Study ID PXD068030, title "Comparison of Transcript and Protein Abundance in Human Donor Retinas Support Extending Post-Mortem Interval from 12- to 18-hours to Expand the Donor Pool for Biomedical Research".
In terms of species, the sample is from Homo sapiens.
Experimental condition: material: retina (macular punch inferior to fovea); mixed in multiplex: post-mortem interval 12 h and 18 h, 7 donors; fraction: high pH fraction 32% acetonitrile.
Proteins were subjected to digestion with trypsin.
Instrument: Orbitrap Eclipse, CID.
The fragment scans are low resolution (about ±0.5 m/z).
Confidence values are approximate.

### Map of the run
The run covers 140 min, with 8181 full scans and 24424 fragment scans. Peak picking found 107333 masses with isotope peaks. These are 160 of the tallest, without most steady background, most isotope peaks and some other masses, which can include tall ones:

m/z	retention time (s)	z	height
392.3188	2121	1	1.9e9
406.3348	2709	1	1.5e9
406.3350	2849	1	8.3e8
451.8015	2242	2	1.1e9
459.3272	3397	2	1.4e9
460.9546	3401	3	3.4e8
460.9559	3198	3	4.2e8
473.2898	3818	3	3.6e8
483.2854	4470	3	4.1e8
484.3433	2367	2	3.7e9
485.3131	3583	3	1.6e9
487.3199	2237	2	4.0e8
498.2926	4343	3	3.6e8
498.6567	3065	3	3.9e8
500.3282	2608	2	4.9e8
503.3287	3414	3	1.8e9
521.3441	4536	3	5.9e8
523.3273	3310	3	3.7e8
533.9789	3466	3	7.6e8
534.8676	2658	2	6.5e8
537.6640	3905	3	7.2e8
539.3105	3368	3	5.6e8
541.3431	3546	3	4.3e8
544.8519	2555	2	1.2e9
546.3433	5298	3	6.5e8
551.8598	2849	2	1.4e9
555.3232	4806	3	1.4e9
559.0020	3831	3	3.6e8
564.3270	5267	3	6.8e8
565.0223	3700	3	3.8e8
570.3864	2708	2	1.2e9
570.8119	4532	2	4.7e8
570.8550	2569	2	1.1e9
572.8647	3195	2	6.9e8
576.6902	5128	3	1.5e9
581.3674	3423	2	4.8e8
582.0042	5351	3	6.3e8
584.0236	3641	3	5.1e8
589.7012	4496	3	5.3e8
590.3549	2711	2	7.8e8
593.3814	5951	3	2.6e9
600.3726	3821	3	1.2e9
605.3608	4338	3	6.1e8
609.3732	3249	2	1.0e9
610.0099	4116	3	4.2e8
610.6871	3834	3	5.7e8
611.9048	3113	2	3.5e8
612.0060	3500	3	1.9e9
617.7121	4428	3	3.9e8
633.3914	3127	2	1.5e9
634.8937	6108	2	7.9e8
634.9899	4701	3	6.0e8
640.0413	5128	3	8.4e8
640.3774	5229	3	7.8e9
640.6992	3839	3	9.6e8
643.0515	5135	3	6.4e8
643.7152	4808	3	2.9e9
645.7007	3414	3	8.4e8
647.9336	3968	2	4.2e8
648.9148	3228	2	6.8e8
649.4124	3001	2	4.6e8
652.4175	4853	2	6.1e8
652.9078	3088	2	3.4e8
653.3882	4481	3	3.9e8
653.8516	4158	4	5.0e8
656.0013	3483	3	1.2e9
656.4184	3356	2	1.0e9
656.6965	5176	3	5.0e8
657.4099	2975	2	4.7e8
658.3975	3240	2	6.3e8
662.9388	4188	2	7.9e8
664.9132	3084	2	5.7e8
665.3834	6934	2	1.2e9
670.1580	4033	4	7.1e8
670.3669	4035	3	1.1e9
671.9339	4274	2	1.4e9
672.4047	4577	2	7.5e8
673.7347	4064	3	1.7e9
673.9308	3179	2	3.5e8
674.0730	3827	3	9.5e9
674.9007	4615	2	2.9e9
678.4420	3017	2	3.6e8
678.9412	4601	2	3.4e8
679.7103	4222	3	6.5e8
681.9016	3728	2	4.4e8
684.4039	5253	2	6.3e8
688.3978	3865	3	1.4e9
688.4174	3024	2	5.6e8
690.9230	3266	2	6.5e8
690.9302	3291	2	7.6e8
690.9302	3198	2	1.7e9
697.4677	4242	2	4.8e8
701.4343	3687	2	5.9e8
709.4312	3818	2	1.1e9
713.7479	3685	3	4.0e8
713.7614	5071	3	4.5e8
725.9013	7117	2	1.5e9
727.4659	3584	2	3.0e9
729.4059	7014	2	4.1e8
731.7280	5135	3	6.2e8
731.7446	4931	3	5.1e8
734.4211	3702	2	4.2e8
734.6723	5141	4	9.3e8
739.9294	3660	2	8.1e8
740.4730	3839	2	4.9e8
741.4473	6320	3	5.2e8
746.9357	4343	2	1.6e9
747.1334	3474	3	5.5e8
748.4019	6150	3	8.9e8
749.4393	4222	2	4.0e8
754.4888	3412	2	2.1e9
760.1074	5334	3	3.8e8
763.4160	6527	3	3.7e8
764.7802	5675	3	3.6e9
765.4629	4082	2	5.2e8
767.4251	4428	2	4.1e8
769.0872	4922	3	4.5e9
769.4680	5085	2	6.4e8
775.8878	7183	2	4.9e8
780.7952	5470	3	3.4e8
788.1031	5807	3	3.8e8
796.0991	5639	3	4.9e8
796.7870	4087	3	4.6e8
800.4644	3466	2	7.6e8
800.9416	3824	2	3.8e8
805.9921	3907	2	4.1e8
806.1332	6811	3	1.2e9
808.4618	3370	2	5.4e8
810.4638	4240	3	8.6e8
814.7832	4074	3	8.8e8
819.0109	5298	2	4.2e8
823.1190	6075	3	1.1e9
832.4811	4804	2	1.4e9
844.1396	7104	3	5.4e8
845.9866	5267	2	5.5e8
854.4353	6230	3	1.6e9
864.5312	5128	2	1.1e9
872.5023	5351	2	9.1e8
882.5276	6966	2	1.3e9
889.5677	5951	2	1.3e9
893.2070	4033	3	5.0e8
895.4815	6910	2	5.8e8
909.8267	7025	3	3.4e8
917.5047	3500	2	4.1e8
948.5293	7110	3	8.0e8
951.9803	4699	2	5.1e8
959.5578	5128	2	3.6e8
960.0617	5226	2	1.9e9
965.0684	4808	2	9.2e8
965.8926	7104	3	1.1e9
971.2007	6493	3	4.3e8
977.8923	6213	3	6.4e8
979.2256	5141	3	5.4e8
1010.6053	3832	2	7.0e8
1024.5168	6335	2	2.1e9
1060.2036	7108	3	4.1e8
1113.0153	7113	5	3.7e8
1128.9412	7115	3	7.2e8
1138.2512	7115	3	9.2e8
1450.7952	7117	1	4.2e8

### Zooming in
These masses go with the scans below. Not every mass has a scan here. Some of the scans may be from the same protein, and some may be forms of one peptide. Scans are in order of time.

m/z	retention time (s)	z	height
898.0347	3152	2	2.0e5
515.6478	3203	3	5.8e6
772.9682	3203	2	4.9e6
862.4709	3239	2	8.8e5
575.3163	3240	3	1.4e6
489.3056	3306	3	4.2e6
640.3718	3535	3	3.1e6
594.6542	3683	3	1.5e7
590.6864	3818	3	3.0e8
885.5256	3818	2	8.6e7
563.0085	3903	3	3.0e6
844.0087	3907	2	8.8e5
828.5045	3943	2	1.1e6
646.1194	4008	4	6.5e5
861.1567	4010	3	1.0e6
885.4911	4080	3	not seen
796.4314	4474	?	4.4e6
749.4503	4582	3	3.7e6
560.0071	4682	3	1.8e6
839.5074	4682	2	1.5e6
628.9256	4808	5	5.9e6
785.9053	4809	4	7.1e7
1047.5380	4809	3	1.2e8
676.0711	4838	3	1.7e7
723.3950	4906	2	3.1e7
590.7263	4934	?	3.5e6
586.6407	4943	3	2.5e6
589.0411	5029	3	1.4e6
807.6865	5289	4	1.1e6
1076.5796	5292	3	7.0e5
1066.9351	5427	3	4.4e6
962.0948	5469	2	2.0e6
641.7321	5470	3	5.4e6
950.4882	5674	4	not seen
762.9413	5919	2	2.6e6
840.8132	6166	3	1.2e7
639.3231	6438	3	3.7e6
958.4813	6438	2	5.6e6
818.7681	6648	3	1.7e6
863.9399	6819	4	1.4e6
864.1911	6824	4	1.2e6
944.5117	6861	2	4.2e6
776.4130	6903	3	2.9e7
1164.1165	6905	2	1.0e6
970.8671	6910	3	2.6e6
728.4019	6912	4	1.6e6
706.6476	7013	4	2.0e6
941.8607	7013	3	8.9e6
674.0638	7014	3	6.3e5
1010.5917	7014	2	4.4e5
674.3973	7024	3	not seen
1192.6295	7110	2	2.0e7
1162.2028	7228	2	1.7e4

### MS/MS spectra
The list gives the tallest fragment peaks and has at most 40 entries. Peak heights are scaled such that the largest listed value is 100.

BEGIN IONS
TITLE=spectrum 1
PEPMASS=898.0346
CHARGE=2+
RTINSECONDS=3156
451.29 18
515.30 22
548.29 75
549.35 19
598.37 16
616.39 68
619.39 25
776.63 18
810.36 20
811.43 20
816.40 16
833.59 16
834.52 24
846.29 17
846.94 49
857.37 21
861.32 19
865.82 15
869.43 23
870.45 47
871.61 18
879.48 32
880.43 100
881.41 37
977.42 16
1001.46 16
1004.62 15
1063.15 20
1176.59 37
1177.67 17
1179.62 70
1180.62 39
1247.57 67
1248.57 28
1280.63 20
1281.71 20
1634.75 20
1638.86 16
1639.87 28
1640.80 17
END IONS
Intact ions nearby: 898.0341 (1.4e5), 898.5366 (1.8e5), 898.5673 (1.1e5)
Explained peaks: 451.29 y1; 548.29 y2; 619.39 y3; 1179.62 y8; 1280.63 y9; 515.30 b2; 616.39 b3; 977.42 b6; 1176.59 b8; 1247.57 b9; 598.37 b3-H2O; 549.35 y2 13C; 1177.67 b8 13C; 1180.62 y8 13C; 1248.57 b9 13C; 1281.71 y9 13C
What it could be:
- [TMTpro]-PLTPTYAQAPK[TMTpro] - confident
Source protein: Actin-binding LIM protein 1 (ABLIM1, O14639)

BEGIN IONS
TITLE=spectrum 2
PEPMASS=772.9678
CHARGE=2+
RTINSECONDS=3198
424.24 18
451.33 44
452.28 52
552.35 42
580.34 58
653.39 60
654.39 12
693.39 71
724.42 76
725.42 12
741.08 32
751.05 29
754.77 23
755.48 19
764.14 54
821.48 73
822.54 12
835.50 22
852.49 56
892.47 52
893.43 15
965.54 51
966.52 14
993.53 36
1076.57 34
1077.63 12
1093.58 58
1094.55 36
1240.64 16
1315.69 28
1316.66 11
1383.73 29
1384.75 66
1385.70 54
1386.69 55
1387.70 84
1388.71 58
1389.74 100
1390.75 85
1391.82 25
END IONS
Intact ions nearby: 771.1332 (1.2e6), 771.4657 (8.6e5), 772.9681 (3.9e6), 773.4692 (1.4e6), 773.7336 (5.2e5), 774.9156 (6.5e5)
Explained peaks: 451.33 y1; 653.39 y3; 724.42 y4; 852.49 y5; 965.54 y6; 1093.58 y7; 452.28 b1; 580.34 b2; 693.39 b3; 821.48 b4; 892.47 b5; 993.53 b6; 835.50 y5-NH3; 424.24 a1; 552.35 y2 or a2; 1076.57 b7-H2O or y7-NH3; 764.14 precursor-H2O^2+; 654.39 y3 13C; 725.42 y4 13C; 822.54 b4 13C; 893.43 b5 13C; 966.52 y6 13C
What it could be:
- [TMTpro]-FQLQATTK[TMTpro] - confident
Source protein: Neural cell adhesion molecule L1 (L1CAM, P32004)

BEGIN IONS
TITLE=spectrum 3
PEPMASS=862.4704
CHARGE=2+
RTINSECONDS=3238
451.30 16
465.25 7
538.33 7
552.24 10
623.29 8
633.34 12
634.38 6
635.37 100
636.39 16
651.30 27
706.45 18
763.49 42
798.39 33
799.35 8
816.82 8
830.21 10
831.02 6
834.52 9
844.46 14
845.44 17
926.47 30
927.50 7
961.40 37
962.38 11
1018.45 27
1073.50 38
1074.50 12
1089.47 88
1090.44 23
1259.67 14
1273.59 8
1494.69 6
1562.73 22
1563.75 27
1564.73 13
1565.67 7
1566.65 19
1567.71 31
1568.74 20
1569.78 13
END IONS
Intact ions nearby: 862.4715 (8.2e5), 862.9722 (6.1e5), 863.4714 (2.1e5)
Explained peaks: 451.30 y1; 538.33 y2; 635.37 y3; 706.45 y4; 763.49 y5; 926.47 y6; 1073.50 y7; 1259.67 y9; 465.25 b1; 552.24 b2; 651.30 b3; 798.39 b4; 961.40 b5; 1018.45 b6; 1089.47 b7; 1273.59 b9; 633.34 b3-H2O; 623.29 a3; 634.38 b3-H2O 13C; 636.39 y3 13C; 799.35 b4 13C; 927.50 y6 13C; 962.38 b5 13C; 1074.50 y7 13C; 1090.44 b7 13C
What it could be:
- [TMTpro]-C[Carbamidomethyl]SVFYGAPSK[TMTpro] - confident
Source protein: Complement C4-A (C4A, P0C0L4) (or a close relative)

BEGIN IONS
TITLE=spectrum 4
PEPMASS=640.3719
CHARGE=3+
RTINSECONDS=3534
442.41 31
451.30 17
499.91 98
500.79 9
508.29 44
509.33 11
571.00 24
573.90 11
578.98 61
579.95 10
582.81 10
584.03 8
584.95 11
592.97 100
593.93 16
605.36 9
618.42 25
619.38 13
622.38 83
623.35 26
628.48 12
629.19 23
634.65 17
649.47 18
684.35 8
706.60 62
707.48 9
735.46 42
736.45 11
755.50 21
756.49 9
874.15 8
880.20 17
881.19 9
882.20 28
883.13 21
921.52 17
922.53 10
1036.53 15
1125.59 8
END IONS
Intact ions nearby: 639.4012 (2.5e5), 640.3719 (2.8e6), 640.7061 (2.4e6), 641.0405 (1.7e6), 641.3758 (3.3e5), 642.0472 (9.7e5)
Explained peaks: 451.30 y1; 508.29 y2; 622.38 y3; 735.46 y4; 921.52 y5; 1036.53 y6; 582.81 y7^2+; 618.42 b3; 755.50 b4; 442.41 b5^2+; 499.91 b6^2+; 592.97 b7^2+; 649.47 b8^2+; 706.60 b9^2+; 605.36 y3-NH3; 573.90 y7-H2O^2+; 634.65 precursor-H2O^3+; 509.33 y2 13C; 619.38 b3 13C; 623.35 y3 13C; 736.45 y4 13C; 756.49 b4 13C; 922.53 y5 13C
What it could be:
- [TMTpro]-TVLHQDWLNGK[TMTpro] - confident
Source protein: Immunoglobulin gamma-1 heavy chain (P0DOX5) (or a close relative)

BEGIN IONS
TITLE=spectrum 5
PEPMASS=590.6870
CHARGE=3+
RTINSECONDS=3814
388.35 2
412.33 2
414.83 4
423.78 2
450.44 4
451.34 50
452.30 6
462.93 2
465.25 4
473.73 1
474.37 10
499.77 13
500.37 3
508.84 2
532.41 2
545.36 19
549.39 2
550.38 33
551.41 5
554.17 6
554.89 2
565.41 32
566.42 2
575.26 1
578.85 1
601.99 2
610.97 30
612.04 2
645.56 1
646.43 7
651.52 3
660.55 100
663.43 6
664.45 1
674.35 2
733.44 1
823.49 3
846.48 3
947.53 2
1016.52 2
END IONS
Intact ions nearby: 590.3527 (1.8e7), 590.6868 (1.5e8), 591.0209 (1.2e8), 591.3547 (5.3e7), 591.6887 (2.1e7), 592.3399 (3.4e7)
Explained peaks: 451.34 y1; 550.38 y2; 663.43 y3; 823.49 y4; 412.33 y4^2+; 462.93 y5^2+; 733.44 b4; 846.48 b5; 423.78 b5^2+; 947.53 b6; 474.37 b6^2+; 610.97 b8^2+; 660.55 b9^2+; 414.83 b5-H2O^2+; 465.25 b6-H2O^2+; 545.36 b7-H2O^2+; 601.99 b8-H2O^2+; 651.52 b9-H2O^2+; 452.30 y1 13C; 551.41 y2 13C; 664.45 y3 13C
What it could be:
- [TMTpro]-NQVSLTC[Carbamidomethyl]LVK[TMTpro] - confident
Source protein: Immunoglobulin gamma-1 heavy chain (P0DOX5) (or a close relative)

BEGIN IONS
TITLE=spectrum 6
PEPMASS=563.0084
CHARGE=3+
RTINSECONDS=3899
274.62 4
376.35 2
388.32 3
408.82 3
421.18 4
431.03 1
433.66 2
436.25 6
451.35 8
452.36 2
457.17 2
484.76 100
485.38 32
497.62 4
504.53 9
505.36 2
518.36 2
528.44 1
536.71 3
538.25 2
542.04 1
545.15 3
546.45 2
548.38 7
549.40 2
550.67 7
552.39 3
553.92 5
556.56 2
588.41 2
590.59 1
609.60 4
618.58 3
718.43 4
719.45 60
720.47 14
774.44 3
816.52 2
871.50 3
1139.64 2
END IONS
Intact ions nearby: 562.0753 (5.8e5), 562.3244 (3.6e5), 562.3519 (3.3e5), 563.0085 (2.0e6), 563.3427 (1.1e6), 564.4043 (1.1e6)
Explained peaks: 451.35 y1; 548.38 y2; 274.62 y2^2+; 774.44 y4; 871.50 y5; 436.25 y5^2+; 484.76 y6^2+; 588.41 b3; 719.45 b4; 816.52 b5; 408.82 b5^2+; 1139.64 b8; 452.36 y1 13C; 549.40 y2 13C; 720.47 b4 13C
What it could be:
- [TMTpro]-LGLMPPPEPK[TMTpro] - confident
Source protein: U4/U6 small nuclear ribonucleoprotein Prp3 (PRPF3, O43395)

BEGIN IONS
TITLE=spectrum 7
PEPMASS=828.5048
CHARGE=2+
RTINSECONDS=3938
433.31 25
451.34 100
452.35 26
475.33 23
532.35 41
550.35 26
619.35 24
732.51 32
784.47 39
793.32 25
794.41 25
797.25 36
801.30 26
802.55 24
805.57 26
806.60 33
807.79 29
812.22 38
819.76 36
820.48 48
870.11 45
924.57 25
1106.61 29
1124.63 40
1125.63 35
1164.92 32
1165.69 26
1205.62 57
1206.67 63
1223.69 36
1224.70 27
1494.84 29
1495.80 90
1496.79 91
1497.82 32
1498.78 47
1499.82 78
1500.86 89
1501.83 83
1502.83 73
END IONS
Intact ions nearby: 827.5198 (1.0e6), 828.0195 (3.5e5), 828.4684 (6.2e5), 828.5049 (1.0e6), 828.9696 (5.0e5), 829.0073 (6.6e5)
Compared with scan 5, the neutral mass is about 114.04 Da lighter. Shared peaks include that scan's y1 and y2. Moved by the same mass: that scan's b4 to 619.35 (b3 here), b5 to 732.51 (b4 here).
Explained peaks: 451.34 y1; 550.35 y2; 924.57 y5; 1124.63 y7; 1223.69 y8; 433.31 b1; 532.35 b2; 619.35 b3; 732.51 b4; 1106.61 b7; 1205.62 b8; 805.57 a5 or y4-H2O; 819.76 precursor-H2O^2+; 820.48 precursor-NH3^2+; 452.35 y1 13C; 1125.63 y7 13C; 1224.70 y8 13C
What it could be:
- [TMTpro]-QVSLTC[Carbamidomethyl]LVK[TMTpro] - confident
Source protein: Immunoglobulin gamma-1 heavy chain (P0DOX5) (or a close relative)

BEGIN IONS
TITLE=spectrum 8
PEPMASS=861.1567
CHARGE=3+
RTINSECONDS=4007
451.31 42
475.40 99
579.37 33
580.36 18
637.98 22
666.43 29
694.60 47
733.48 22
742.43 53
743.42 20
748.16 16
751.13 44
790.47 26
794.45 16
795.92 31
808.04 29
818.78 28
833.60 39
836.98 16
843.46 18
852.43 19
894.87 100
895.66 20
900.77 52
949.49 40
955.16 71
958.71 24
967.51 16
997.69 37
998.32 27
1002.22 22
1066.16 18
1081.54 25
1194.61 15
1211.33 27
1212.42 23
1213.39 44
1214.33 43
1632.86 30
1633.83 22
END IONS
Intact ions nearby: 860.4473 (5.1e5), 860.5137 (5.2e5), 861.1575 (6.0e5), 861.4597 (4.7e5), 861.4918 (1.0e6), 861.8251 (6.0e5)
Explained peaks: 451.31 y1; 579.37 y2; 666.43 y3; 852.43 y4; 967.51 y5; 1081.54 y6; 1194.61 y7; 1632.86 y11; 475.40 b3^2+; 637.98 b6^2+; 694.60 b7^2+; 751.13 b8^2+; 958.71 b11^2+; 1002.22 b12^2+; 1066.16 b13^2+; 742.43 b8-H2O^2+ or b8-NH3^2+; 808.04 b9^2+ or y11-H2O^2+; 1633.83 y11 13C
What it could be:
- [TMTpro]-PK[TMTpro]DPNNLLNDWSQK[TMTpro] - confident
Source protein: 26S proteasome non-ATPase regulatory subunit 12 (PSMD12, O00232)

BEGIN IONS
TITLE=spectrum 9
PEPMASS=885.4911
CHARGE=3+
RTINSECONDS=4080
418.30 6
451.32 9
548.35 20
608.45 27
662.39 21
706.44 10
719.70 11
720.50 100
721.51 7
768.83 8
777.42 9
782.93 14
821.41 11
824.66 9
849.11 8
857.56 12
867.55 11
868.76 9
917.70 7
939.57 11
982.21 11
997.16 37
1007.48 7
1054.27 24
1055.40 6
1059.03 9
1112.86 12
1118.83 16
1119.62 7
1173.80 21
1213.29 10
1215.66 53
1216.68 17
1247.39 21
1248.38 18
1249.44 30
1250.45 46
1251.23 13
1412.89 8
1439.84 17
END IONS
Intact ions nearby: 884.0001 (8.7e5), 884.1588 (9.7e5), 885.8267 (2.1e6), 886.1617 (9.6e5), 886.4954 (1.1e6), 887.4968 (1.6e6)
Explained peaks: 451.32 y1; 548.35 y2; 662.39 y3; 777.42 y4; 1215.66 y8; 608.45 y8^2+; 824.66 y9^2+; 917.70 y10^2+; 982.21 y11^2+; 418.30 b1; 821.41 b5; 1007.48 b6; 1439.84 b7; 720.50 b7^2+; 768.83 b8^2+; 939.57 b11^2+; 997.16 b12^2+; 1054.27 b13^2+; 1216.68 y8 13C
What it could be:
- [TMTpro]-IGC[Carbamidomethyl]GEWK[TMTpro]PPMIDNPK[TMTpro] - confident
Source protein: Calmegin (CLGN, O14967)

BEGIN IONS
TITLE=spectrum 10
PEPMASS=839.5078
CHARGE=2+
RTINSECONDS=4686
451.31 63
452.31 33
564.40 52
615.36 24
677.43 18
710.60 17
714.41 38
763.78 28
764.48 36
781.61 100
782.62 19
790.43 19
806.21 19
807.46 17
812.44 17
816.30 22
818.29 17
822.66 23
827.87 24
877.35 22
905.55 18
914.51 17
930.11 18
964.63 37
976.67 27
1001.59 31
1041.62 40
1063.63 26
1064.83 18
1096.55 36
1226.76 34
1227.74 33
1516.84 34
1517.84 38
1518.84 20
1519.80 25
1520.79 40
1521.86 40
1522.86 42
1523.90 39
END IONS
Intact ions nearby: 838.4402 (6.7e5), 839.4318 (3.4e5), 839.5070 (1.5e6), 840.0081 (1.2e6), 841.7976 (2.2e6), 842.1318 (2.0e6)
Explained peaks: 451.31 y1; 564.40 y2; 677.43 y3; 764.48 y4; 964.63 y6; 1063.63 y7; 1226.76 y8; 615.36 b2; 714.41 b3; 914.51 b5; 1001.59 b6
What it could be:
- [TMTpro]-FYVEASILK[TMTpro] - confident
Source protein: VPS35 endosomal protein-sorting factor-like (VPS35L, Q7Z3J2)

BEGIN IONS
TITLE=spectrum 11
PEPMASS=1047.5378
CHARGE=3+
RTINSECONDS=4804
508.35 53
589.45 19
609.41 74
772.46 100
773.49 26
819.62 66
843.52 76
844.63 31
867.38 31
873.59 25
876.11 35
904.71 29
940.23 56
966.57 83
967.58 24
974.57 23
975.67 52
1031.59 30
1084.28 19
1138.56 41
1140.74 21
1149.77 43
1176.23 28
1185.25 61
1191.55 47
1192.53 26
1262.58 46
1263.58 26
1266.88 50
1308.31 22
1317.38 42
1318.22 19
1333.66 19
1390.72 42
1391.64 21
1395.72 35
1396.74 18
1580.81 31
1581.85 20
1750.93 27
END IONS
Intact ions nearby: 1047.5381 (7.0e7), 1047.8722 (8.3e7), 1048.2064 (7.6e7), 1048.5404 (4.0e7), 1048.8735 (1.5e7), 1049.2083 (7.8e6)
Explained peaks: 508.35 y2; 609.41 y3; 772.46 y4; 843.52 y5; 974.57 y6; 1031.59 y7; 1191.55 y8; 1262.58 y9; 1333.66 y10; 1390.72 y11; 873.59 y15^2+; 867.38 b5; 966.57 b6; 1138.56 b8; 1395.72 b11; 1580.81 b13; 819.62 b14^2+; 1750.93 b15; 876.11 b15^2+; 904.71 b16^2+; 940.23 b17^2+; 975.67 b18^2+; 1084.28 b20^2+; 1149.77 b21^2+; 1185.25 b22^2+; 1266.88 b23^2+; 1317.38 b24^2+; 1140.74 b21-H2O^2+; 1176.23 b22-H2O^2+; 1308.31 b24-H2O^2+; 773.49 y4 13C; 844.63 y5 13C; 967.58 b6 13C; 1192.53 y8 13C; 1263.58 y9 13C; 1391.64 y11 13C; 1396.74 b11 13C; 1581.85 b13 13C
What it could be:
- [TMTpro]-QAFTDVATGSLGQGLGAAC[Carbamidomethyl]GMAYTGK[TMTpro] - confident
Source protein: Transketolase (TKT, P29401)

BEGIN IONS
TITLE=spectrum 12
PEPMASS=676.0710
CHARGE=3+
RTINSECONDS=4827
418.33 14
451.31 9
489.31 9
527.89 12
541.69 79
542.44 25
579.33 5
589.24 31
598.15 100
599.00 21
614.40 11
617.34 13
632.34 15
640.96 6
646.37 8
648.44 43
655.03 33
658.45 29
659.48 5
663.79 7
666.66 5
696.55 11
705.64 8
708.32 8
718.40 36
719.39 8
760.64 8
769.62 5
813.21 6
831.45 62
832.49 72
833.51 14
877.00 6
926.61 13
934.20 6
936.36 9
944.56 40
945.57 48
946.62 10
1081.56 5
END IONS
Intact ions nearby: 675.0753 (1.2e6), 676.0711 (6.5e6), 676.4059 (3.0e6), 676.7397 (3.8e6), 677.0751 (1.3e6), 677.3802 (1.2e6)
Explained peaks: 489.31 y4; 617.34 y5; 718.40 y6; 831.45 y7; 944.56 y8; 1081.56 y9; 598.15 y10^2+; 418.33 b1; 832.49 b5; 945.57 b6; 655.03 b9^2+; 705.64 b10^2+; 769.62 b11^2+; 813.21 b12^2+; 877.00 b13^2+; 926.61 b14^2+; 696.55 b10-H2O^2+; 760.64 b11-H2O^2+; 541.69 b7^2+ or y9^2+; 719.39 y6 13C; 833.51 b5 13C; 946.62 b6 13C
What it could be:
- [TMTpro]-LVLSDLHLLTQSQVR - confident
Source protein: Neural cell adhesion molecule L1 (L1CAM, P32004)

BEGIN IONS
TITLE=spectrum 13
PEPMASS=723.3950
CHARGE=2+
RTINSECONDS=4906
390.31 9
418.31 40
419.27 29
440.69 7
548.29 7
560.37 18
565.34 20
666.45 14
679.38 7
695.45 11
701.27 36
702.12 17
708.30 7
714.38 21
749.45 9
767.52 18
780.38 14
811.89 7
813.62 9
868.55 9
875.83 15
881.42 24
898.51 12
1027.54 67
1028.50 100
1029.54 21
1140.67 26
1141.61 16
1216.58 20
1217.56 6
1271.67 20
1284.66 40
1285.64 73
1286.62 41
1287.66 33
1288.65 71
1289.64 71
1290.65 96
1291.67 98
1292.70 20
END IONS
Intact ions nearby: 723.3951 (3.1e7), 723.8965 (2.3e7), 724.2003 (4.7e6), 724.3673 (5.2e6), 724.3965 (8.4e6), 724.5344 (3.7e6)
Explained peaks: 419.27 y3; 548.29 y4; 679.38 y5; 780.38 y6; 881.42 y7; 1028.50 y8; 418.31 b1; 565.34 b2; 666.45 b3; 767.52 b4; 898.51 b5; 1027.54 b6; 1140.67 b7; 1271.67 b8; 749.45 b4-H2O; 390.31 a1; 714.38 precursor-H2O^2+; 1029.54 y8 13C; 1141.61 b7 13C
What it could be:
- [TMTpro]-LFTTMELMR - confident
Source protein: 26S proteasome non-ATPase regulatory subunit 12 (PSMD12, O00232)

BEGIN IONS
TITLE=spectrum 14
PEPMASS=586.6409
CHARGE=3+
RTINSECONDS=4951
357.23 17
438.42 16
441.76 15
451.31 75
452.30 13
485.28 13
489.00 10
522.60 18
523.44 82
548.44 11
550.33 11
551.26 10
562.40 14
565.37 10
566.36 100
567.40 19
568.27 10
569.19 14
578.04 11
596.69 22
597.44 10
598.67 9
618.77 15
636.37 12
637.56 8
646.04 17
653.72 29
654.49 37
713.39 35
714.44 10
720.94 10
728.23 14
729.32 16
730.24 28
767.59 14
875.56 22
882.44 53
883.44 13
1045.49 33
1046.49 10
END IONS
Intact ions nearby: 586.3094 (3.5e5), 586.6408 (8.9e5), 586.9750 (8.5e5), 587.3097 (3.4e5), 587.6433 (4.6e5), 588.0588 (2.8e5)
Explained peaks: 451.31 y1; 566.36 y2; 713.39 y3; 357.23 y3^2+; 636.37 b3; 882.44 b5; 441.76 b5^2+; 1045.49 b6; 523.44 b6^2+; 596.69 b7^2+; 654.49 b8^2+; 452.30 y1 13C; 567.40 y2 13C; 714.44 y3 13C; 883.44 b5 13C; 1046.49 b6 13C
What it could be:
- [TMTpro]-PSFMDYFDK[TMTpro] - confident
Source protein: Serine/threonine-protein kinase 3 (STK3, Q13188)

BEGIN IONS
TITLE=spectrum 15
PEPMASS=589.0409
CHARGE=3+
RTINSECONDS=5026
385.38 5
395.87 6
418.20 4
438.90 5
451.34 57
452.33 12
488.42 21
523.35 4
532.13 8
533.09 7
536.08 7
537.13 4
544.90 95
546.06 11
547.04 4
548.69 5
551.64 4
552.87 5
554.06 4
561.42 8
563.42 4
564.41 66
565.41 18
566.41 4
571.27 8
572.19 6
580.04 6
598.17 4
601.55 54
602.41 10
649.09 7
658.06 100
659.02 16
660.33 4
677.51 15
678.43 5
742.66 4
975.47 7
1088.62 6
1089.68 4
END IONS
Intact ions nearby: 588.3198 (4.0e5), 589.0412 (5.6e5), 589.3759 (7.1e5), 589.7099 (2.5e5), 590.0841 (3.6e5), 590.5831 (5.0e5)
Explained peaks: 451.34 y1; 564.41 y2; 677.51 y3; 418.20 b1; 975.47 b7; 488.42 b7^2+; 1088.62 b8; 544.90 b8^2+; 601.55 b9^2+; 658.06 b10^2+; 452.33 y1 13C; 565.41 y2 13C; 678.43 y3 13C
What it could be:
- [TMTpro]-LNSGLGQ[Deamidated]LILK[TMTpro] - likely
- [TMTpro]-LN[Deamidated]SGLGQLILK[TMTpro] - unlikely
Source protein: Actin-binding LIM protein 1 (ABLIM1, O14639)

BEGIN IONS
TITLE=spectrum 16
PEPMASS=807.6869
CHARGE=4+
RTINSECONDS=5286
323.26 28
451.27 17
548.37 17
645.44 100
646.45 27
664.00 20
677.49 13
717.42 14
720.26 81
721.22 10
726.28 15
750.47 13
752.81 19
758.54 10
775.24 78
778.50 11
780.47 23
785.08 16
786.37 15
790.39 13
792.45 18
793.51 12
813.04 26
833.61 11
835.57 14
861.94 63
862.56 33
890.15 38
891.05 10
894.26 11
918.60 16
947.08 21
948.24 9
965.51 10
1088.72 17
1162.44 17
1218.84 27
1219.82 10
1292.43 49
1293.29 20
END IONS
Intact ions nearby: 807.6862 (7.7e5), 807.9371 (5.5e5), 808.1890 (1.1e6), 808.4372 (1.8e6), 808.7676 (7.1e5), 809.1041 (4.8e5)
Explained peaks: 451.27 y1; 548.37 y2; 645.44 y3; 792.45 y4; 664.00 b9^2+; 833.61 b12^2+; 890.15 b13^2+; 918.60 b14^2+; 947.08 b15^2+; 1088.72 b18^2+; 1162.44 b19^2+; 1218.84 b20^2+; 1292.43 b21^2+; 786.37 b4-H2O; 646.45 y3 13C; 793.51 y4 13C
What it could be:
- [TMTpro]-THTC[Carbamidomethyl]PPC[Carbamidomethyl]PAPELLGGPSVFLFPPK[TMTpro] - probable
Source protein: Immunoglobulin gamma-1 heavy chain (P0DOX5) (or a close relative)

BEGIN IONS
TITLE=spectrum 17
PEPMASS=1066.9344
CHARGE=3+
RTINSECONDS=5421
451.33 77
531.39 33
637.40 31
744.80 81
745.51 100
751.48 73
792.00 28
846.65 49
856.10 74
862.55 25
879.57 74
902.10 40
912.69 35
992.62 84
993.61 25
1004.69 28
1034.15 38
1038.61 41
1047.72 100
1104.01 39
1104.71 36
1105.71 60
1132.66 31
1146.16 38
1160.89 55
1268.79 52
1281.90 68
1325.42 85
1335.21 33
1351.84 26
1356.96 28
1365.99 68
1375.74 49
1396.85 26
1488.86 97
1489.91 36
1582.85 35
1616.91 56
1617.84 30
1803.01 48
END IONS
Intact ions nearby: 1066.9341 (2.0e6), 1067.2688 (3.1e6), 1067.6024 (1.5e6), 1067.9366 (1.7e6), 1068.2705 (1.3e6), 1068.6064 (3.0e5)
Explained peaks: 451.33 y1; 637.40 y3; 751.48 y4; 879.57 y5; 992.62 y6; 1105.71 y7; 1268.79 y8; 1396.85 y9; 1582.85 y11; 792.00 y11^2+; 856.10 y12^2+; 912.69 y13^2+; 1034.15 y15^2+; 531.39 b2; 745.51 b4; 846.65 b5; 1004.69 b7; 1132.66 b8; 1375.74 b10; 1488.86 b11; 744.80 b11^2+; 1616.91 b12; 1803.01 b14; 902.10 b14^2+; 1047.72 b16^2+; 1104.01 b17^2+; 1160.89 b18^2+; 1281.90 b20^2+; 1325.42 b21^2+; 862.55 y5-NH3; 1038.61 b16-H2O^2+; 1365.99 b22-H2O^2+; 993.61 y6 13C; 1489.91 b11 13C; 1617.84 b12 13C
What it could be:
- [TMTpro]-IITITGTQDQIQN[Deamidated]AQYLLQNSVK[TMTpro] - likely
- [TMTpro]-IITITGTQDQIQ[Deamidated]NAQYLLQNSVK[TMTpro] - unlikely
Source protein: Heterogeneous nuclear ribonucleoprotein K (HNRNPK, P61978)

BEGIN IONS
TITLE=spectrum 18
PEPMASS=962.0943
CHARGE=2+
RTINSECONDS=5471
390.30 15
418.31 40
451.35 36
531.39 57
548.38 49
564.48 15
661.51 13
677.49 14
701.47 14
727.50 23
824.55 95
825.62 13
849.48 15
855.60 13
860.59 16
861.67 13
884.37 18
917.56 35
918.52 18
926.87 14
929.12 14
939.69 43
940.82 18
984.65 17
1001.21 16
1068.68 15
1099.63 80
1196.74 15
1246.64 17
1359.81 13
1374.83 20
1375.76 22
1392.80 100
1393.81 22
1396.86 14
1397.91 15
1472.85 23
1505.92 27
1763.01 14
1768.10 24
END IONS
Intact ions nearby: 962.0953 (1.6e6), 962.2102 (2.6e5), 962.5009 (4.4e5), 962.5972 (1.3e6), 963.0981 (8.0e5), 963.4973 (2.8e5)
Explained peaks: 451.35 y1; 564.48 y2; 677.49 y3; 824.55 y4; 939.69 y5; 1068.68 y6; 1196.74 y7; 1392.80 y9; 1505.92 y10; 418.31 b1; 531.39 b2; 727.50 b4; 855.60 b5; 984.65 b6; 1099.63 b7; 1246.64 b8; 1359.81 b9; 1472.85 b10; 1374.83 y9-H2O; 1375.76 y9-NH3; 390.30 a1; 825.62 y4 13C; 940.82 y5 13C; 1393.81 y9 13C
What it could be:
- [TMTpro]-LLPVQEN[Deamidated]FLLK[TMTpro] - confident
Source protein: Calbindin (CALB1, P05937) (or a close relative)

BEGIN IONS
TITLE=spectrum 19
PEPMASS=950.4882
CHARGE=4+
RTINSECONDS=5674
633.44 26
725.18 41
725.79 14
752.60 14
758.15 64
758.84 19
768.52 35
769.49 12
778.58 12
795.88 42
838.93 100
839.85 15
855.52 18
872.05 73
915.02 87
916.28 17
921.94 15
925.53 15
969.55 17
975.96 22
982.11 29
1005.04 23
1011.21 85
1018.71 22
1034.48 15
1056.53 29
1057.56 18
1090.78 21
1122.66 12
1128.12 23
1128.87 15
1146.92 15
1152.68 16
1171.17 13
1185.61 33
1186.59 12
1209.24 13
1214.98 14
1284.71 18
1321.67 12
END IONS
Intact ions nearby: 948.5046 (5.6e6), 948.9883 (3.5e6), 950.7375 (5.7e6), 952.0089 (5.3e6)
Explained peaks: no ion series assigned
What it could be: no peptide assigned

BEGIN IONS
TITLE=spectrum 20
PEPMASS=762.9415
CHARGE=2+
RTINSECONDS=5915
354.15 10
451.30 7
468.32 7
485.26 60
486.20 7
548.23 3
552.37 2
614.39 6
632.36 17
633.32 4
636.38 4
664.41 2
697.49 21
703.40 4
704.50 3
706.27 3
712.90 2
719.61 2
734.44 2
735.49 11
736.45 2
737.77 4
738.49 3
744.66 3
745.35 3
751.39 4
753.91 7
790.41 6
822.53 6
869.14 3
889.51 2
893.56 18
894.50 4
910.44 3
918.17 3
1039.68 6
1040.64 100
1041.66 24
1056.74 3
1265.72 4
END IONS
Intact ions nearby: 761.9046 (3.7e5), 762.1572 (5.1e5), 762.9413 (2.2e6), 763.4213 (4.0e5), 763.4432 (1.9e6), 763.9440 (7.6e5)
Explained peaks: 485.26 y4; 632.36 y5; 703.40 y6; 790.41 y7; 889.51 y8; 636.38 b3; 735.49 b4; 822.53 b5; 893.56 b6; 1040.64 b7; 1265.72 b9; 468.32 y4-NH3; 614.39 y5-H2O; 753.91 precursor-H2O^2+; 486.20 y4 13C; 633.32 y5 13C; 736.45 b4 13C; 894.50 b6 13C; 1041.66 b7 13C
What it could be:
- [TMTpro]-ALFVSAFPQQL - confident
Source protein: Sickle tail protein homolog (KIAA1217, Q5T5P2)

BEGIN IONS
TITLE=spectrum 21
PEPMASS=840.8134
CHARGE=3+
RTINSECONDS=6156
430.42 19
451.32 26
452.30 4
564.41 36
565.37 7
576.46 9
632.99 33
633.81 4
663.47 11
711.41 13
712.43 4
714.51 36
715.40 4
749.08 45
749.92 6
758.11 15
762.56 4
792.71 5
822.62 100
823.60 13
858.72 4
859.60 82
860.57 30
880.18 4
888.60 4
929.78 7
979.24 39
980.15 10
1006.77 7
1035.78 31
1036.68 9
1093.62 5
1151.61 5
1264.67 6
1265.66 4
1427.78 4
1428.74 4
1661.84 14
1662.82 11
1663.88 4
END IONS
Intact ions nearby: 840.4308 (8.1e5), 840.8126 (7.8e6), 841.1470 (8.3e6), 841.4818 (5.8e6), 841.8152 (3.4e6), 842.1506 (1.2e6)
Explained peaks: 451.32 y1; 564.41 y2; 663.47 y3; 762.56 y4; 859.60 y5; 430.42 y5^2+; 1006.77 y6; 1093.62 y7; 711.41 b4; 1151.61 b8; 576.46 b8^2+; 1264.67 b9; 632.99 b9^2+; 1427.78 b10; 714.51 b10^2+; 758.11 b11^2+; 1661.84 b12; 880.18 b13^2+; 929.78 b14^2+; 979.24 b15^2+; 1035.78 b16^2+; 749.08 b11-H2O^2+; 822.62 b12-H2O^2+; 452.30 y1 13C; 565.37 y2 13C; 712.43 b4 13C; 860.57 y5 13C; 1265.66 b9 13C; 1428.74 b10 13C; 1662.82 b12 13C
What it could be:
- [TMTpro]-SYGVPDDLLYSFPVVIK[TMTpro] - confident
Source protein: Malate dehydrogenase, cytoplasmic (MDH1, P40925)

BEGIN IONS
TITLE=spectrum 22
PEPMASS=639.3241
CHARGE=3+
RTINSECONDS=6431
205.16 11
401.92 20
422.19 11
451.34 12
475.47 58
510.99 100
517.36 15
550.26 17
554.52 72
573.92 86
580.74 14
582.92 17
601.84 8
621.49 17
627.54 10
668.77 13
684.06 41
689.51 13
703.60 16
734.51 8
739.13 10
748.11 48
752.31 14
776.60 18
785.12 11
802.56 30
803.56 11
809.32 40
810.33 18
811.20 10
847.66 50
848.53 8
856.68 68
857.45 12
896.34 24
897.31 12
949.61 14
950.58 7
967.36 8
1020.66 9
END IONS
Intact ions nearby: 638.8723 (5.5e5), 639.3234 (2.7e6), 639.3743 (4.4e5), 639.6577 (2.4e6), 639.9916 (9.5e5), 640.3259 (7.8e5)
Explained peaks: 205.16 y1; 422.19 y3; 550.26 y5; 752.31 y7; 809.32 y8; 896.34 y9; 967.36 y10; 689.51 b4; 802.56 b5; 401.92 b5^2+; 949.61 b6; 1020.66 b7; 510.99 b7^2+; 554.52 b8^2+; 582.92 b9^2+; 684.06 b11^2+; 748.11 b13^2+; 776.60 b14^2+; 856.68 b15^2+; 573.92 b9-H2O^2+; 703.60 b12-H2O^2+; 739.13 b13-H2O^2+; 847.66 b15-H2O^2+; 475.47 b2 or b6^2+; 803.56 b5 13C; 810.33 y8 13C; 897.31 y9 13C; 950.58 b6 13C
What it could be:
- [TMTpro]-GLTLLFASGDSGAGC[Carbamidomethyl]W - confident
Source protein: Tripeptidyl-peptidase 1 (TPP1, O14773)

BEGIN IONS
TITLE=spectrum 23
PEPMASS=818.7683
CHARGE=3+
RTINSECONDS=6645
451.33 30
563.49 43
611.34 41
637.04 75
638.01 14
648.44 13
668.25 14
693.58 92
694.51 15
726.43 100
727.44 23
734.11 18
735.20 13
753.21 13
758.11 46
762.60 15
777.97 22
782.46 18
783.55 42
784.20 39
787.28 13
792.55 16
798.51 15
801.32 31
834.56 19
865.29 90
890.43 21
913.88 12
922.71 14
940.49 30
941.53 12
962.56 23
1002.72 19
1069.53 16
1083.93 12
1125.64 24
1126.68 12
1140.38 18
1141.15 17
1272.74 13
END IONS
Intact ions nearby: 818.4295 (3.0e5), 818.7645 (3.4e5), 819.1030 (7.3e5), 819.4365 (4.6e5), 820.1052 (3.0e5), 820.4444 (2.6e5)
Explained peaks: 451.33 y1; 611.34 y2; 726.43 y3; 940.49 y5; 1069.53 y6; 648.44 b3; 834.56 b5; 962.56 b6; 1125.64 b7; 563.49 b7^2+; 1272.74 b8; 637.04 b8^2+; 693.58 b9^2+; 758.11 b10^2+; 865.29 b12^2+; 922.71 b13^2+; 1002.72 b14^2+; 727.44 y3 13C; 941.53 y5 13C; 1126.68 b7 13C
What it could be:
- [TMTpro]-VLMSVQYFLEDVDC[Carbamidomethyl]K[TMTpro] - confident
Source protein: Protein kinase C delta type (PRKCD, Q05655)

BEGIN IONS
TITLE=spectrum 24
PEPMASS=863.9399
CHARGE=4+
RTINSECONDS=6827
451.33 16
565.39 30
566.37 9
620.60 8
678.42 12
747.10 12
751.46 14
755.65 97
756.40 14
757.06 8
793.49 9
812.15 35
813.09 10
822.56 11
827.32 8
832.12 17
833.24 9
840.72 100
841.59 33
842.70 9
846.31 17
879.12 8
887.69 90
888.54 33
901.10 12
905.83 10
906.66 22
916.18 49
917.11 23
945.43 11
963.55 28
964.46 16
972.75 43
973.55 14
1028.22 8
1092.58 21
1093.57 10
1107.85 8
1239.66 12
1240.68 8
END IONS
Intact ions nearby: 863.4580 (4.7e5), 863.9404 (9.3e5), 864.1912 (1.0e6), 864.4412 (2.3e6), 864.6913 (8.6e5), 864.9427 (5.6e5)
Explained peaks: 451.33 y1; 565.39 y2; 678.42 y3; 755.65 y12^2+; 812.15 y13^2+; 840.72 y14^2+; 1107.85 y18^2+; 751.46 b4; 963.55 b6; 1092.58 b7; 1239.66 b8; 887.69 b12^2+; 916.18 b13^2+; 972.75 b14^2+; 566.37 y2 13C; 964.46 b6 13C; 1093.57 b7 13C; 1240.68 b8 13C
What it could be:
- [TMTpro]-MLSDLVEFC[Carbamidomethyl]DQMGLPVDFSSAGALNK[TMTpro] - probable
Source protein: DIS3-like exonuclease 2 (DIS3L2, Q8IYB7)

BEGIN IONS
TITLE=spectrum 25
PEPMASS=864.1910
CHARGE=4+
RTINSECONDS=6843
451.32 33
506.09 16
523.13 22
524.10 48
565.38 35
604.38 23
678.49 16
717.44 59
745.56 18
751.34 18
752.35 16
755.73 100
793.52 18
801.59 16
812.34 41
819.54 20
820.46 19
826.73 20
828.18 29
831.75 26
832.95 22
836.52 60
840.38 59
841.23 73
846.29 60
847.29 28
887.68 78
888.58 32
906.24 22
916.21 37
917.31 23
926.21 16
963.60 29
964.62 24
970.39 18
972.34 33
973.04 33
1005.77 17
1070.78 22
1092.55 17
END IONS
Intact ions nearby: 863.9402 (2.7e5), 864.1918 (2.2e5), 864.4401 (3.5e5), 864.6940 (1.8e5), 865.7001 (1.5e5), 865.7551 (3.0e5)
Explained peaks: 451.32 y1; 565.38 y2; 678.49 y3; 755.73 y12^2+; 812.34 y13^2+; 840.38 y14^2+; 906.24 y15^2+; 970.39 y16^2+; 751.34 b4; 963.60 b6; 1092.55 b7; 916.21 b13^2+; 972.34 b14^2+; 1070.78 b16^2+
What it could be:
- [TMTpro]-MLSDLVEFC[Carbamidomethyl]DQMGLPVDFSSAGALNK[TMTpro] via the M+1 peak - probable
Source protein: DIS3-like exonuclease 2 (DIS3L2, Q8IYB7)

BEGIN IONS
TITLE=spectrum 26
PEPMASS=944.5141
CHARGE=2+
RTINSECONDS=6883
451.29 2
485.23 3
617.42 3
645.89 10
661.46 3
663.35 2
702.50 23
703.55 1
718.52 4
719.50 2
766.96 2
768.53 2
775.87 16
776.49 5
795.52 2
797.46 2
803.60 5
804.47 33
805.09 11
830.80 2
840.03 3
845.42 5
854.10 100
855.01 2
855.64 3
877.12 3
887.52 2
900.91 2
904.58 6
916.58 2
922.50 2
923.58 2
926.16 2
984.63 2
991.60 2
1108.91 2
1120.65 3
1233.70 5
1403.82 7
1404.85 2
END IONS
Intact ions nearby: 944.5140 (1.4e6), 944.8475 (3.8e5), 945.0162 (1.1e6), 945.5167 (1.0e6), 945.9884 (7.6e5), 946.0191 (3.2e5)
Explained peaks: 485.23 y4; 768.53 y7; 904.58 b5; 991.60 b6; 1120.65 b7; 1233.70 b8; 1403.82 b10; 887.52 b5-NH3; 1404.85 b10 13C
What it could be:
- [TMTpro]-VVQC[Carbamidomethyl]ISELGIFGVY - probable
Source protein: Glutathione synthetase (GSS, P48637)

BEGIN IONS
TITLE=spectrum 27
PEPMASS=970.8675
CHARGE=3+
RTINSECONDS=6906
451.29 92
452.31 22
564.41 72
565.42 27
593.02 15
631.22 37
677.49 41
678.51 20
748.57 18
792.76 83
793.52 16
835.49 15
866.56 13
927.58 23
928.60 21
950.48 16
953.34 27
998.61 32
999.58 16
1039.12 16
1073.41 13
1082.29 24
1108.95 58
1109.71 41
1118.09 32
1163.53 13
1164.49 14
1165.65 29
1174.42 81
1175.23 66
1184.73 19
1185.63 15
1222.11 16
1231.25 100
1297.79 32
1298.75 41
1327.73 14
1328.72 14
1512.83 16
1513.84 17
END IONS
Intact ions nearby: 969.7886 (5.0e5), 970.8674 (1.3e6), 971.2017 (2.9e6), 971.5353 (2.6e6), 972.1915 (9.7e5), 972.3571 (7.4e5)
Explained peaks: 451.29 y1; 564.41 y2; 677.49 y3; 748.57 y4; 835.49 y5; 950.48 y6; 1327.73 y9; 927.58 b8; 998.61 b9; 1184.73 b10; 593.02 b10^2+; 1297.79 b11; 1512.83 b13; 792.76 b14^2+; 1082.29 b19^2+; 1174.42 b21^2+; 1222.11 b22-H2O^2+ or b22-NH3^2+; 452.31 y1 13C; 565.42 y2 13C; 678.51 y3 13C; 999.58 b9 13C; 1185.63 b10 13C; 1328.72 y9 13C; 1513.84 b13 13C
What it could be:
- [TMTpro]-GLGGPGAIAWISQAFDDDSALLK[TMTpro] - confident
Source protein: Deoxyhypusine hydroxylase (DOHH, Q9BU89)

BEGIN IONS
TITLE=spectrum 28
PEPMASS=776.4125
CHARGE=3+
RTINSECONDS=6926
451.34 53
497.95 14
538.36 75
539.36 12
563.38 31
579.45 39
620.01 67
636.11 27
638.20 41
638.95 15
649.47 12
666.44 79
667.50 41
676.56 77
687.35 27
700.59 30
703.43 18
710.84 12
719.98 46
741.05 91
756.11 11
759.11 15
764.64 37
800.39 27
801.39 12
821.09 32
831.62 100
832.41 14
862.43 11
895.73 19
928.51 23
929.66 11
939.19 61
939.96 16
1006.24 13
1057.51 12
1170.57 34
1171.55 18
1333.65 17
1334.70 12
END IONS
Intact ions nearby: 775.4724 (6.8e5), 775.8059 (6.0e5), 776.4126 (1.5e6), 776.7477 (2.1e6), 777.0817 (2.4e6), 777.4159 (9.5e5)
Explained peaks: 451.34 y1; 538.36 y2; 666.44 y3; 497.95 y6^2+; 579.45 y7^2+; 636.11 y8^2+; 700.59 y9^2+; 764.64 y10^2+; 821.09 y11^2+; 1006.24 y14^2+; 687.35 b6; 800.39 b7; 928.51 b8; 1057.51 b9; 1170.57 b10; 1333.65 b11; 710.84 b12^2+; 831.62 b14^2+; 895.73 b15^2+; 939.19 b16^2+; 649.47 y3-NH3; 539.36 y2 13C; 801.39 b7 13C; 929.66 b8 13C; 1171.55 b10 13C; 1334.70 b11 13C
What it could be:
- NMAEQIIQEIYSQIQSK[TMTpro] - confident
Source protein: Transketolase (TKT, P29401)

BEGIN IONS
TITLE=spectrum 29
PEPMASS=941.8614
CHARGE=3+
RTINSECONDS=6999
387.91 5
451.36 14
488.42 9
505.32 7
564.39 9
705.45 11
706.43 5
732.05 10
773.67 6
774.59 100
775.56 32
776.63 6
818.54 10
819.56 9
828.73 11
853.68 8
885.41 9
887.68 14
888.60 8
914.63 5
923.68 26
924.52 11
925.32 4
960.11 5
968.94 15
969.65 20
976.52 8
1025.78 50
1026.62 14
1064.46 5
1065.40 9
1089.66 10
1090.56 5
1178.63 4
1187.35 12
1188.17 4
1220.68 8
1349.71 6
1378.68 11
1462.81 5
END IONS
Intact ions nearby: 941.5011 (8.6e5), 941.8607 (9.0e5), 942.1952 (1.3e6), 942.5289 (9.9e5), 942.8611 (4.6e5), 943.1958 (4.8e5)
Explained peaks: 451.36 y1; 564.39 y2; 774.59 y4; 387.91 y4^2+; 887.68 y5; 705.45 b4; 976.52 b7; 1089.66 b8; 1220.68 b9; 1349.71 b10; 1462.81 b11; 732.05 b11^2+; 853.68 b13^2+; 968.94 b15^2+; 1025.78 b16^2+; 1187.35 b19^2+; 960.11 b15-H2O^2+; 706.43 b4 13C; 775.56 y4 13C; 888.60 y5 13C; 1090.56 b8 13C
What it could be:
- [TMTpro]-MGVLDGVLMELQDC[Carbamidomethyl]ALPLLK[TMTpro] - confident
Source protein: Malate dehydrogenase, cytoplasmic (MDH1, P40925)

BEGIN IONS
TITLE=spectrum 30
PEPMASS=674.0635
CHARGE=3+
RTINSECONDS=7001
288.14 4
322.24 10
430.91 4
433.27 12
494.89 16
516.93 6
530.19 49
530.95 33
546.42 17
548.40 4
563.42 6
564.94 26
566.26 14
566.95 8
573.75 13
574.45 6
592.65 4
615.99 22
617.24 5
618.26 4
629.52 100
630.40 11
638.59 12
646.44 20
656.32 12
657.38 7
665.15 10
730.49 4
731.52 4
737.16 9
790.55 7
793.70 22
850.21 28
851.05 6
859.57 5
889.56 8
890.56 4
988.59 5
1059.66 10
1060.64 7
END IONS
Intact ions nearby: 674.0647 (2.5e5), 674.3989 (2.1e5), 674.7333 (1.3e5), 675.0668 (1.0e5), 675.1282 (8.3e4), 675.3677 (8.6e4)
Explained peaks: 322.24 y2; 548.40 y4; 790.55 y6; 889.56 y7; 988.59 y8; 494.89 y8^2+; 516.93 b7^2+; 566.26 b8^2+; 615.99 b9^2+; 737.16 b11^2+; 793.70 b12^2+; 850.21 b13^2+; 530.19 y4-H2O; 730.49 b4-NH3; 890.56 y7 13C
What it could be:
- [TMTpro]-LSQNLDGVVIELLFR - probable
Source protein: Protein EFR3 homolog B (EFR3B, Q9Y2G0)

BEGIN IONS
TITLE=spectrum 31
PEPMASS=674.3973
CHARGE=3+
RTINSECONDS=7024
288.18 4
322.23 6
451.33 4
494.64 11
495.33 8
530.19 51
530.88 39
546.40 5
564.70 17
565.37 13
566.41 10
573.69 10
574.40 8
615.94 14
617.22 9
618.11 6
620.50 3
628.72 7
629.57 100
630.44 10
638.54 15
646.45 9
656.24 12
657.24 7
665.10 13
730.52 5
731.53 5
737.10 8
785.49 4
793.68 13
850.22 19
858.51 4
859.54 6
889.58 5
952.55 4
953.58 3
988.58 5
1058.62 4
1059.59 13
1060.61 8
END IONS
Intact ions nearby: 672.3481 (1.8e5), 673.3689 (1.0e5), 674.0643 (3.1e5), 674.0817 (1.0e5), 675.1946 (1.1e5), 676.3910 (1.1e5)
Explained peaks: 322.23 y2; 889.58 y7; 988.58 y8; 494.64 y8^2+; 615.94 b9^2+; 737.10 b11^2+; 793.68 b12^2+; 850.22 b13^2+; 530.19 y4-H2O; 730.52 b4-NH3
What it could be:
- [TMTpro]-LSQNLDGVVIELLFR via the M+1 peak - possible
Source protein: Protein EFR3 homolog B (EFR3B, Q9Y2G0), if the peptide is right

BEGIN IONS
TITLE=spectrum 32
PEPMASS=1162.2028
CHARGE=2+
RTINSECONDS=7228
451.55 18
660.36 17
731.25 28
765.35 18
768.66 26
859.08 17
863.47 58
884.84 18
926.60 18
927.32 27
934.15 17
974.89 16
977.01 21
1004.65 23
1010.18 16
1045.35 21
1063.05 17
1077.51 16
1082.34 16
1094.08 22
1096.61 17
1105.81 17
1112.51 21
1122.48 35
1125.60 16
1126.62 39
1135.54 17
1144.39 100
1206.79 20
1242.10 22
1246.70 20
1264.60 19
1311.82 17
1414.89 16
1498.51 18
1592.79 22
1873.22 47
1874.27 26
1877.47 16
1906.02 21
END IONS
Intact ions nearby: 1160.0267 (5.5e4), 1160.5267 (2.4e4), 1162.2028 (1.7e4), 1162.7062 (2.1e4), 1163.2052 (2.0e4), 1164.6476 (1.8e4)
Explained peaks: 451.55 y1; 863.47 y5; 1077.51 y7; 1206.79 y8; 1592.79 y12; 1906.02 y15; 1004.65 b7; 1246.70 b9; 1873.22 b15; 660.36 y9^2+ or y3-NH3; 1874.27 b15 13C
What it could be:
- [TMTpro]-ILSISADIETIGEILK[TMTpro] - confident
Source protein: Heterogeneous nuclear ribonucleoprotein K (HNRNPK, P61978)

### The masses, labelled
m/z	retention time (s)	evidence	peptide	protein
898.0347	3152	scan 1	[TMTpro]-PLTPTYAQAPK[TMTpro]	ABLIM1
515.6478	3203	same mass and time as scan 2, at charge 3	[TMTpro]-FQLQATTK[TMTpro]	L1CAM
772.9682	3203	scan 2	[TMTpro]-FQLQATTK[TMTpro]	L1CAM
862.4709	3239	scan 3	[TMTpro]-C[Carbamidomethyl]SVFYGAPSK[TMTpro]	C4A (or a close relative)
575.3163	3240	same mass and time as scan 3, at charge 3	[TMTpro]-C[Carbamidomethyl]SVFYGAPSK[TMTpro]	C4A (or a close relative)
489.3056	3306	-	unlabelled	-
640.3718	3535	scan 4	[TMTpro]-TVLHQDWLNGK[TMTpro]	Immunoglobulin gamma-1 heavy chain (P0DOX5) (or a close relative)
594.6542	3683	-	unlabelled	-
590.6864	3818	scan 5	[TMTpro]-NQVSLTC[Carbamidomethyl]LVK[TMTpro]	Immunoglobulin gamma-1 heavy chain (P0DOX5) (or a close relative)
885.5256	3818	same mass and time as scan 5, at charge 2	[TMTpro]-NQVSLTC[Carbamidomethyl]LVK[TMTpro]	Immunoglobulin gamma-1 heavy chain (P0DOX5) (or a close relative)
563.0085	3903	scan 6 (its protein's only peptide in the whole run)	[TMTpro]-LGLMPPPEPK[TMTpro]	PRPF3 (rests on one peptide)
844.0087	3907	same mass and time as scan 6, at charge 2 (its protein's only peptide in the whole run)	[TMTpro]-LGLMPPPEPK[TMTpro]	PRPF3 (rests on one peptide)
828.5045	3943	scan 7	[TMTpro]-QVSLTC[Carbamidomethyl]LVK[TMTpro]	Immunoglobulin gamma-1 heavy chain (P0DOX5) (or a close relative)
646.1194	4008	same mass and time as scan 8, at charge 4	[TMTpro]-PK[TMTpro]DPNNLLNDWSQK[TMTpro]	PSMD12
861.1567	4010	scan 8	[TMTpro]-PK[TMTpro]DPNNLLNDWSQK[TMTpro]	PSMD12
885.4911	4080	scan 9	[TMTpro]-IGC[Carbamidomethyl]GEWK[TMTpro]PPMIDNPK[TMTpro]	CLGN
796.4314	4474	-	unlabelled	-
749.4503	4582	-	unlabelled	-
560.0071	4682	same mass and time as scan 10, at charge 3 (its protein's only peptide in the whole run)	[TMTpro]-FYVEASILK[TMTpro]	VPS35L (rests on one peptide)
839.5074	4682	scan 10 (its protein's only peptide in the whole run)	[TMTpro]-FYVEASILK[TMTpro]	VPS35L (rests on one peptide)
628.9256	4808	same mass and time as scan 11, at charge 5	[TMTpro]-QAFTDVATGSLGQGLGAAC[Carbamidomethyl]GMAYTGK[TMTpro]	TKT
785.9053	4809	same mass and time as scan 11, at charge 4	[TMTpro]-QAFTDVATGSLGQGLGAAC[Carbamidomethyl]GMAYTGK[TMTpro]	TKT
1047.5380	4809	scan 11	[TMTpro]-QAFTDVATGSLGQGLGAAC[Carbamidomethyl]GMAYTGK[TMTpro]	TKT
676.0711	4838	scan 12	[TMTpro]-LVLSDLHLLTQSQVR	L1CAM
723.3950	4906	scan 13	[TMTpro]-LFTTMELMR	PSMD12
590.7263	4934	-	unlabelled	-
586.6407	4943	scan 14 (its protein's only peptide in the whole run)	[TMTpro]-PSFMDYFDK[TMTpro]	STK3 (rests on one peptide)
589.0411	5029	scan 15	[TMTpro]-LNSGLGQ[Deamidated]LILK[TMTpro] (site uncertain)	ABLIM1
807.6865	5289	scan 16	[TMTpro]-THTC[Carbamidomethyl]PPC[Carbamidomethyl]PAPELLGGPSVFLFPPK[TMTpro]	Immunoglobulin gamma-1 heavy chain (P0DOX5) (or a close relative)
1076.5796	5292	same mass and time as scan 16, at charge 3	[TMTpro]-THTC[Carbamidomethyl]PPC[Carbamidomethyl]PAPELLGGPSVFLFPPK[TMTpro]	Immunoglobulin gamma-1 heavy chain (P0DOX5) (or a close relative)
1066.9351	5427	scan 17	[TMTpro]-IITITGTQDQIQN[Deamidated]AQYLLQNSVK[TMTpro] (site uncertain)	HNRNPK
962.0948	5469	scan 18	[TMTpro]-LLPVQEN[Deamidated]FLLK[TMTpro]	CALB1 (or a close relative)
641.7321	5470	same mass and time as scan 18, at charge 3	[TMTpro]-LLPVQEN[Deamidated]FLLK[TMTpro]	CALB1 (or a close relative)
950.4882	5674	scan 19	unlabelled	-
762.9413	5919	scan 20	[TMTpro]-ALFVSAFPQQL	KIAA1217
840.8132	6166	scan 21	[TMTpro]-SYGVPDDLLYSFPVVIK[TMTpro]	MDH1
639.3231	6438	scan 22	[TMTpro]-GLTLLFASGDSGAGC[Carbamidomethyl]W	TPP1
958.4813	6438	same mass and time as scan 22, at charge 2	[TMTpro]-GLTLLFASGDSGAGC[Carbamidomethyl]W	TPP1
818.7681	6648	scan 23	[TMTpro]-VLMSVQYFLEDVDC[Carbamidomethyl]K[TMTpro]	PRKCD
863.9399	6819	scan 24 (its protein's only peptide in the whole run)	[TMTpro]-MLSDLVEFC[Carbamidomethyl]DQMGLPVDFSSAGALNK[TMTpro]	DIS3L2 (rests on one peptide)
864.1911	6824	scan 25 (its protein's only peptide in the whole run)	[TMTpro]-MLSDLVEFC[Carbamidomethyl]DQMGLPVDFSSAGALNK[TMTpro] via the M+1 peak	DIS3L2 (rests on one peptide)
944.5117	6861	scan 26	[TMTpro]-VVQC[Carbamidomethyl]ISELGIFGVY	GSS
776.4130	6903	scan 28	NMAEQIIQEIYSQIQSK[TMTpro]	TKT
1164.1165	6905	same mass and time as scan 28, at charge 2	NMAEQIIQEIYSQIQSK[TMTpro]	TKT
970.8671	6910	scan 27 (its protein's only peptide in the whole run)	[TMTpro]-GLGGPGAIAWISQAFDDDSALLK[TMTpro]	DOHH (rests on one peptide)
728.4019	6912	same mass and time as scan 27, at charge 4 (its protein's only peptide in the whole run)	[TMTpro]-GLGGPGAIAWISQAFDDDSALLK[TMTpro]	DOHH (rests on one peptide)
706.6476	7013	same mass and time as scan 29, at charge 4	[TMTpro]-MGVLDGVLMELQDC[Carbamidomethyl]ALPLLK[TMTpro]	MDH1
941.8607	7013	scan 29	[TMTpro]-MGVLDGVLMELQDC[Carbamidomethyl]ALPLLK[TMTpro]	MDH1
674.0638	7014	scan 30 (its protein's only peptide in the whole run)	[TMTpro]-LSQNLDGVVIELLFR	EFR3B (rests on one peptide)
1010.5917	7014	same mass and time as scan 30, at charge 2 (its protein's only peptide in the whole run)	[TMTpro]-LSQNLDGVVIELLFR	EFR3B (rests on one peptide)
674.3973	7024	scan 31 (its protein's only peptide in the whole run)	[TMTpro]-LSQNLDGVVIELLFR via the M+1 peak (uncertain)	EFR3B, if the peptide is right (rests on one peptide)
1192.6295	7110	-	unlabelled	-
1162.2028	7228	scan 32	[TMTpro]-ILSISADIETIGEILK[TMTpro]	HNRNPK

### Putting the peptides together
- Scans 1 and 15: 2 peptides of Actin-binding LIM protein 1 (ABLIM1, O14639). These scans cover residues 500-510 and 610-620 of its 778 residues.
- Scans 2 and 12: 2 peptides of Neural cell adhesion molecule L1 (L1CAM, P32004). These scans cover residues 618-632 and 991-998 of its 1257 residues.
- Scans 4, 5, 7 and 16: 4 peptides of Immunoglobulin gamma-1 heavy chain (P0DOX5). These scans cover residues 225-248, 309-319 and 363-372 of its 449 residues. Each could also come from a close relative.
- Scans 8 and 13: 2 peptides of 26S proteasome non-ATPase regulatory subunit 12 (PSMD12, O00232). These scans cover residues 308-316 and 418-431 of its 456 residues.
- Scans 11 and 28: 2 peptides of Transketolase (TKT, P29401). These scans cover residues 115-140 and 265-281 of its 623 residues.
- Scans 17 and 32: 2 peptides of Heterogeneous nuclear ribonucleoprotein K (HNRNPK, P61978). These scans cover residues 87-102 and 434-456 of its 463 residues.
- Scans 21 and 29: 2 peptides of Malate dehydrogenase, cytoplasmic (MDH1, P40925). These scans cover residues 47-66 and 277-293 of its 334 residues.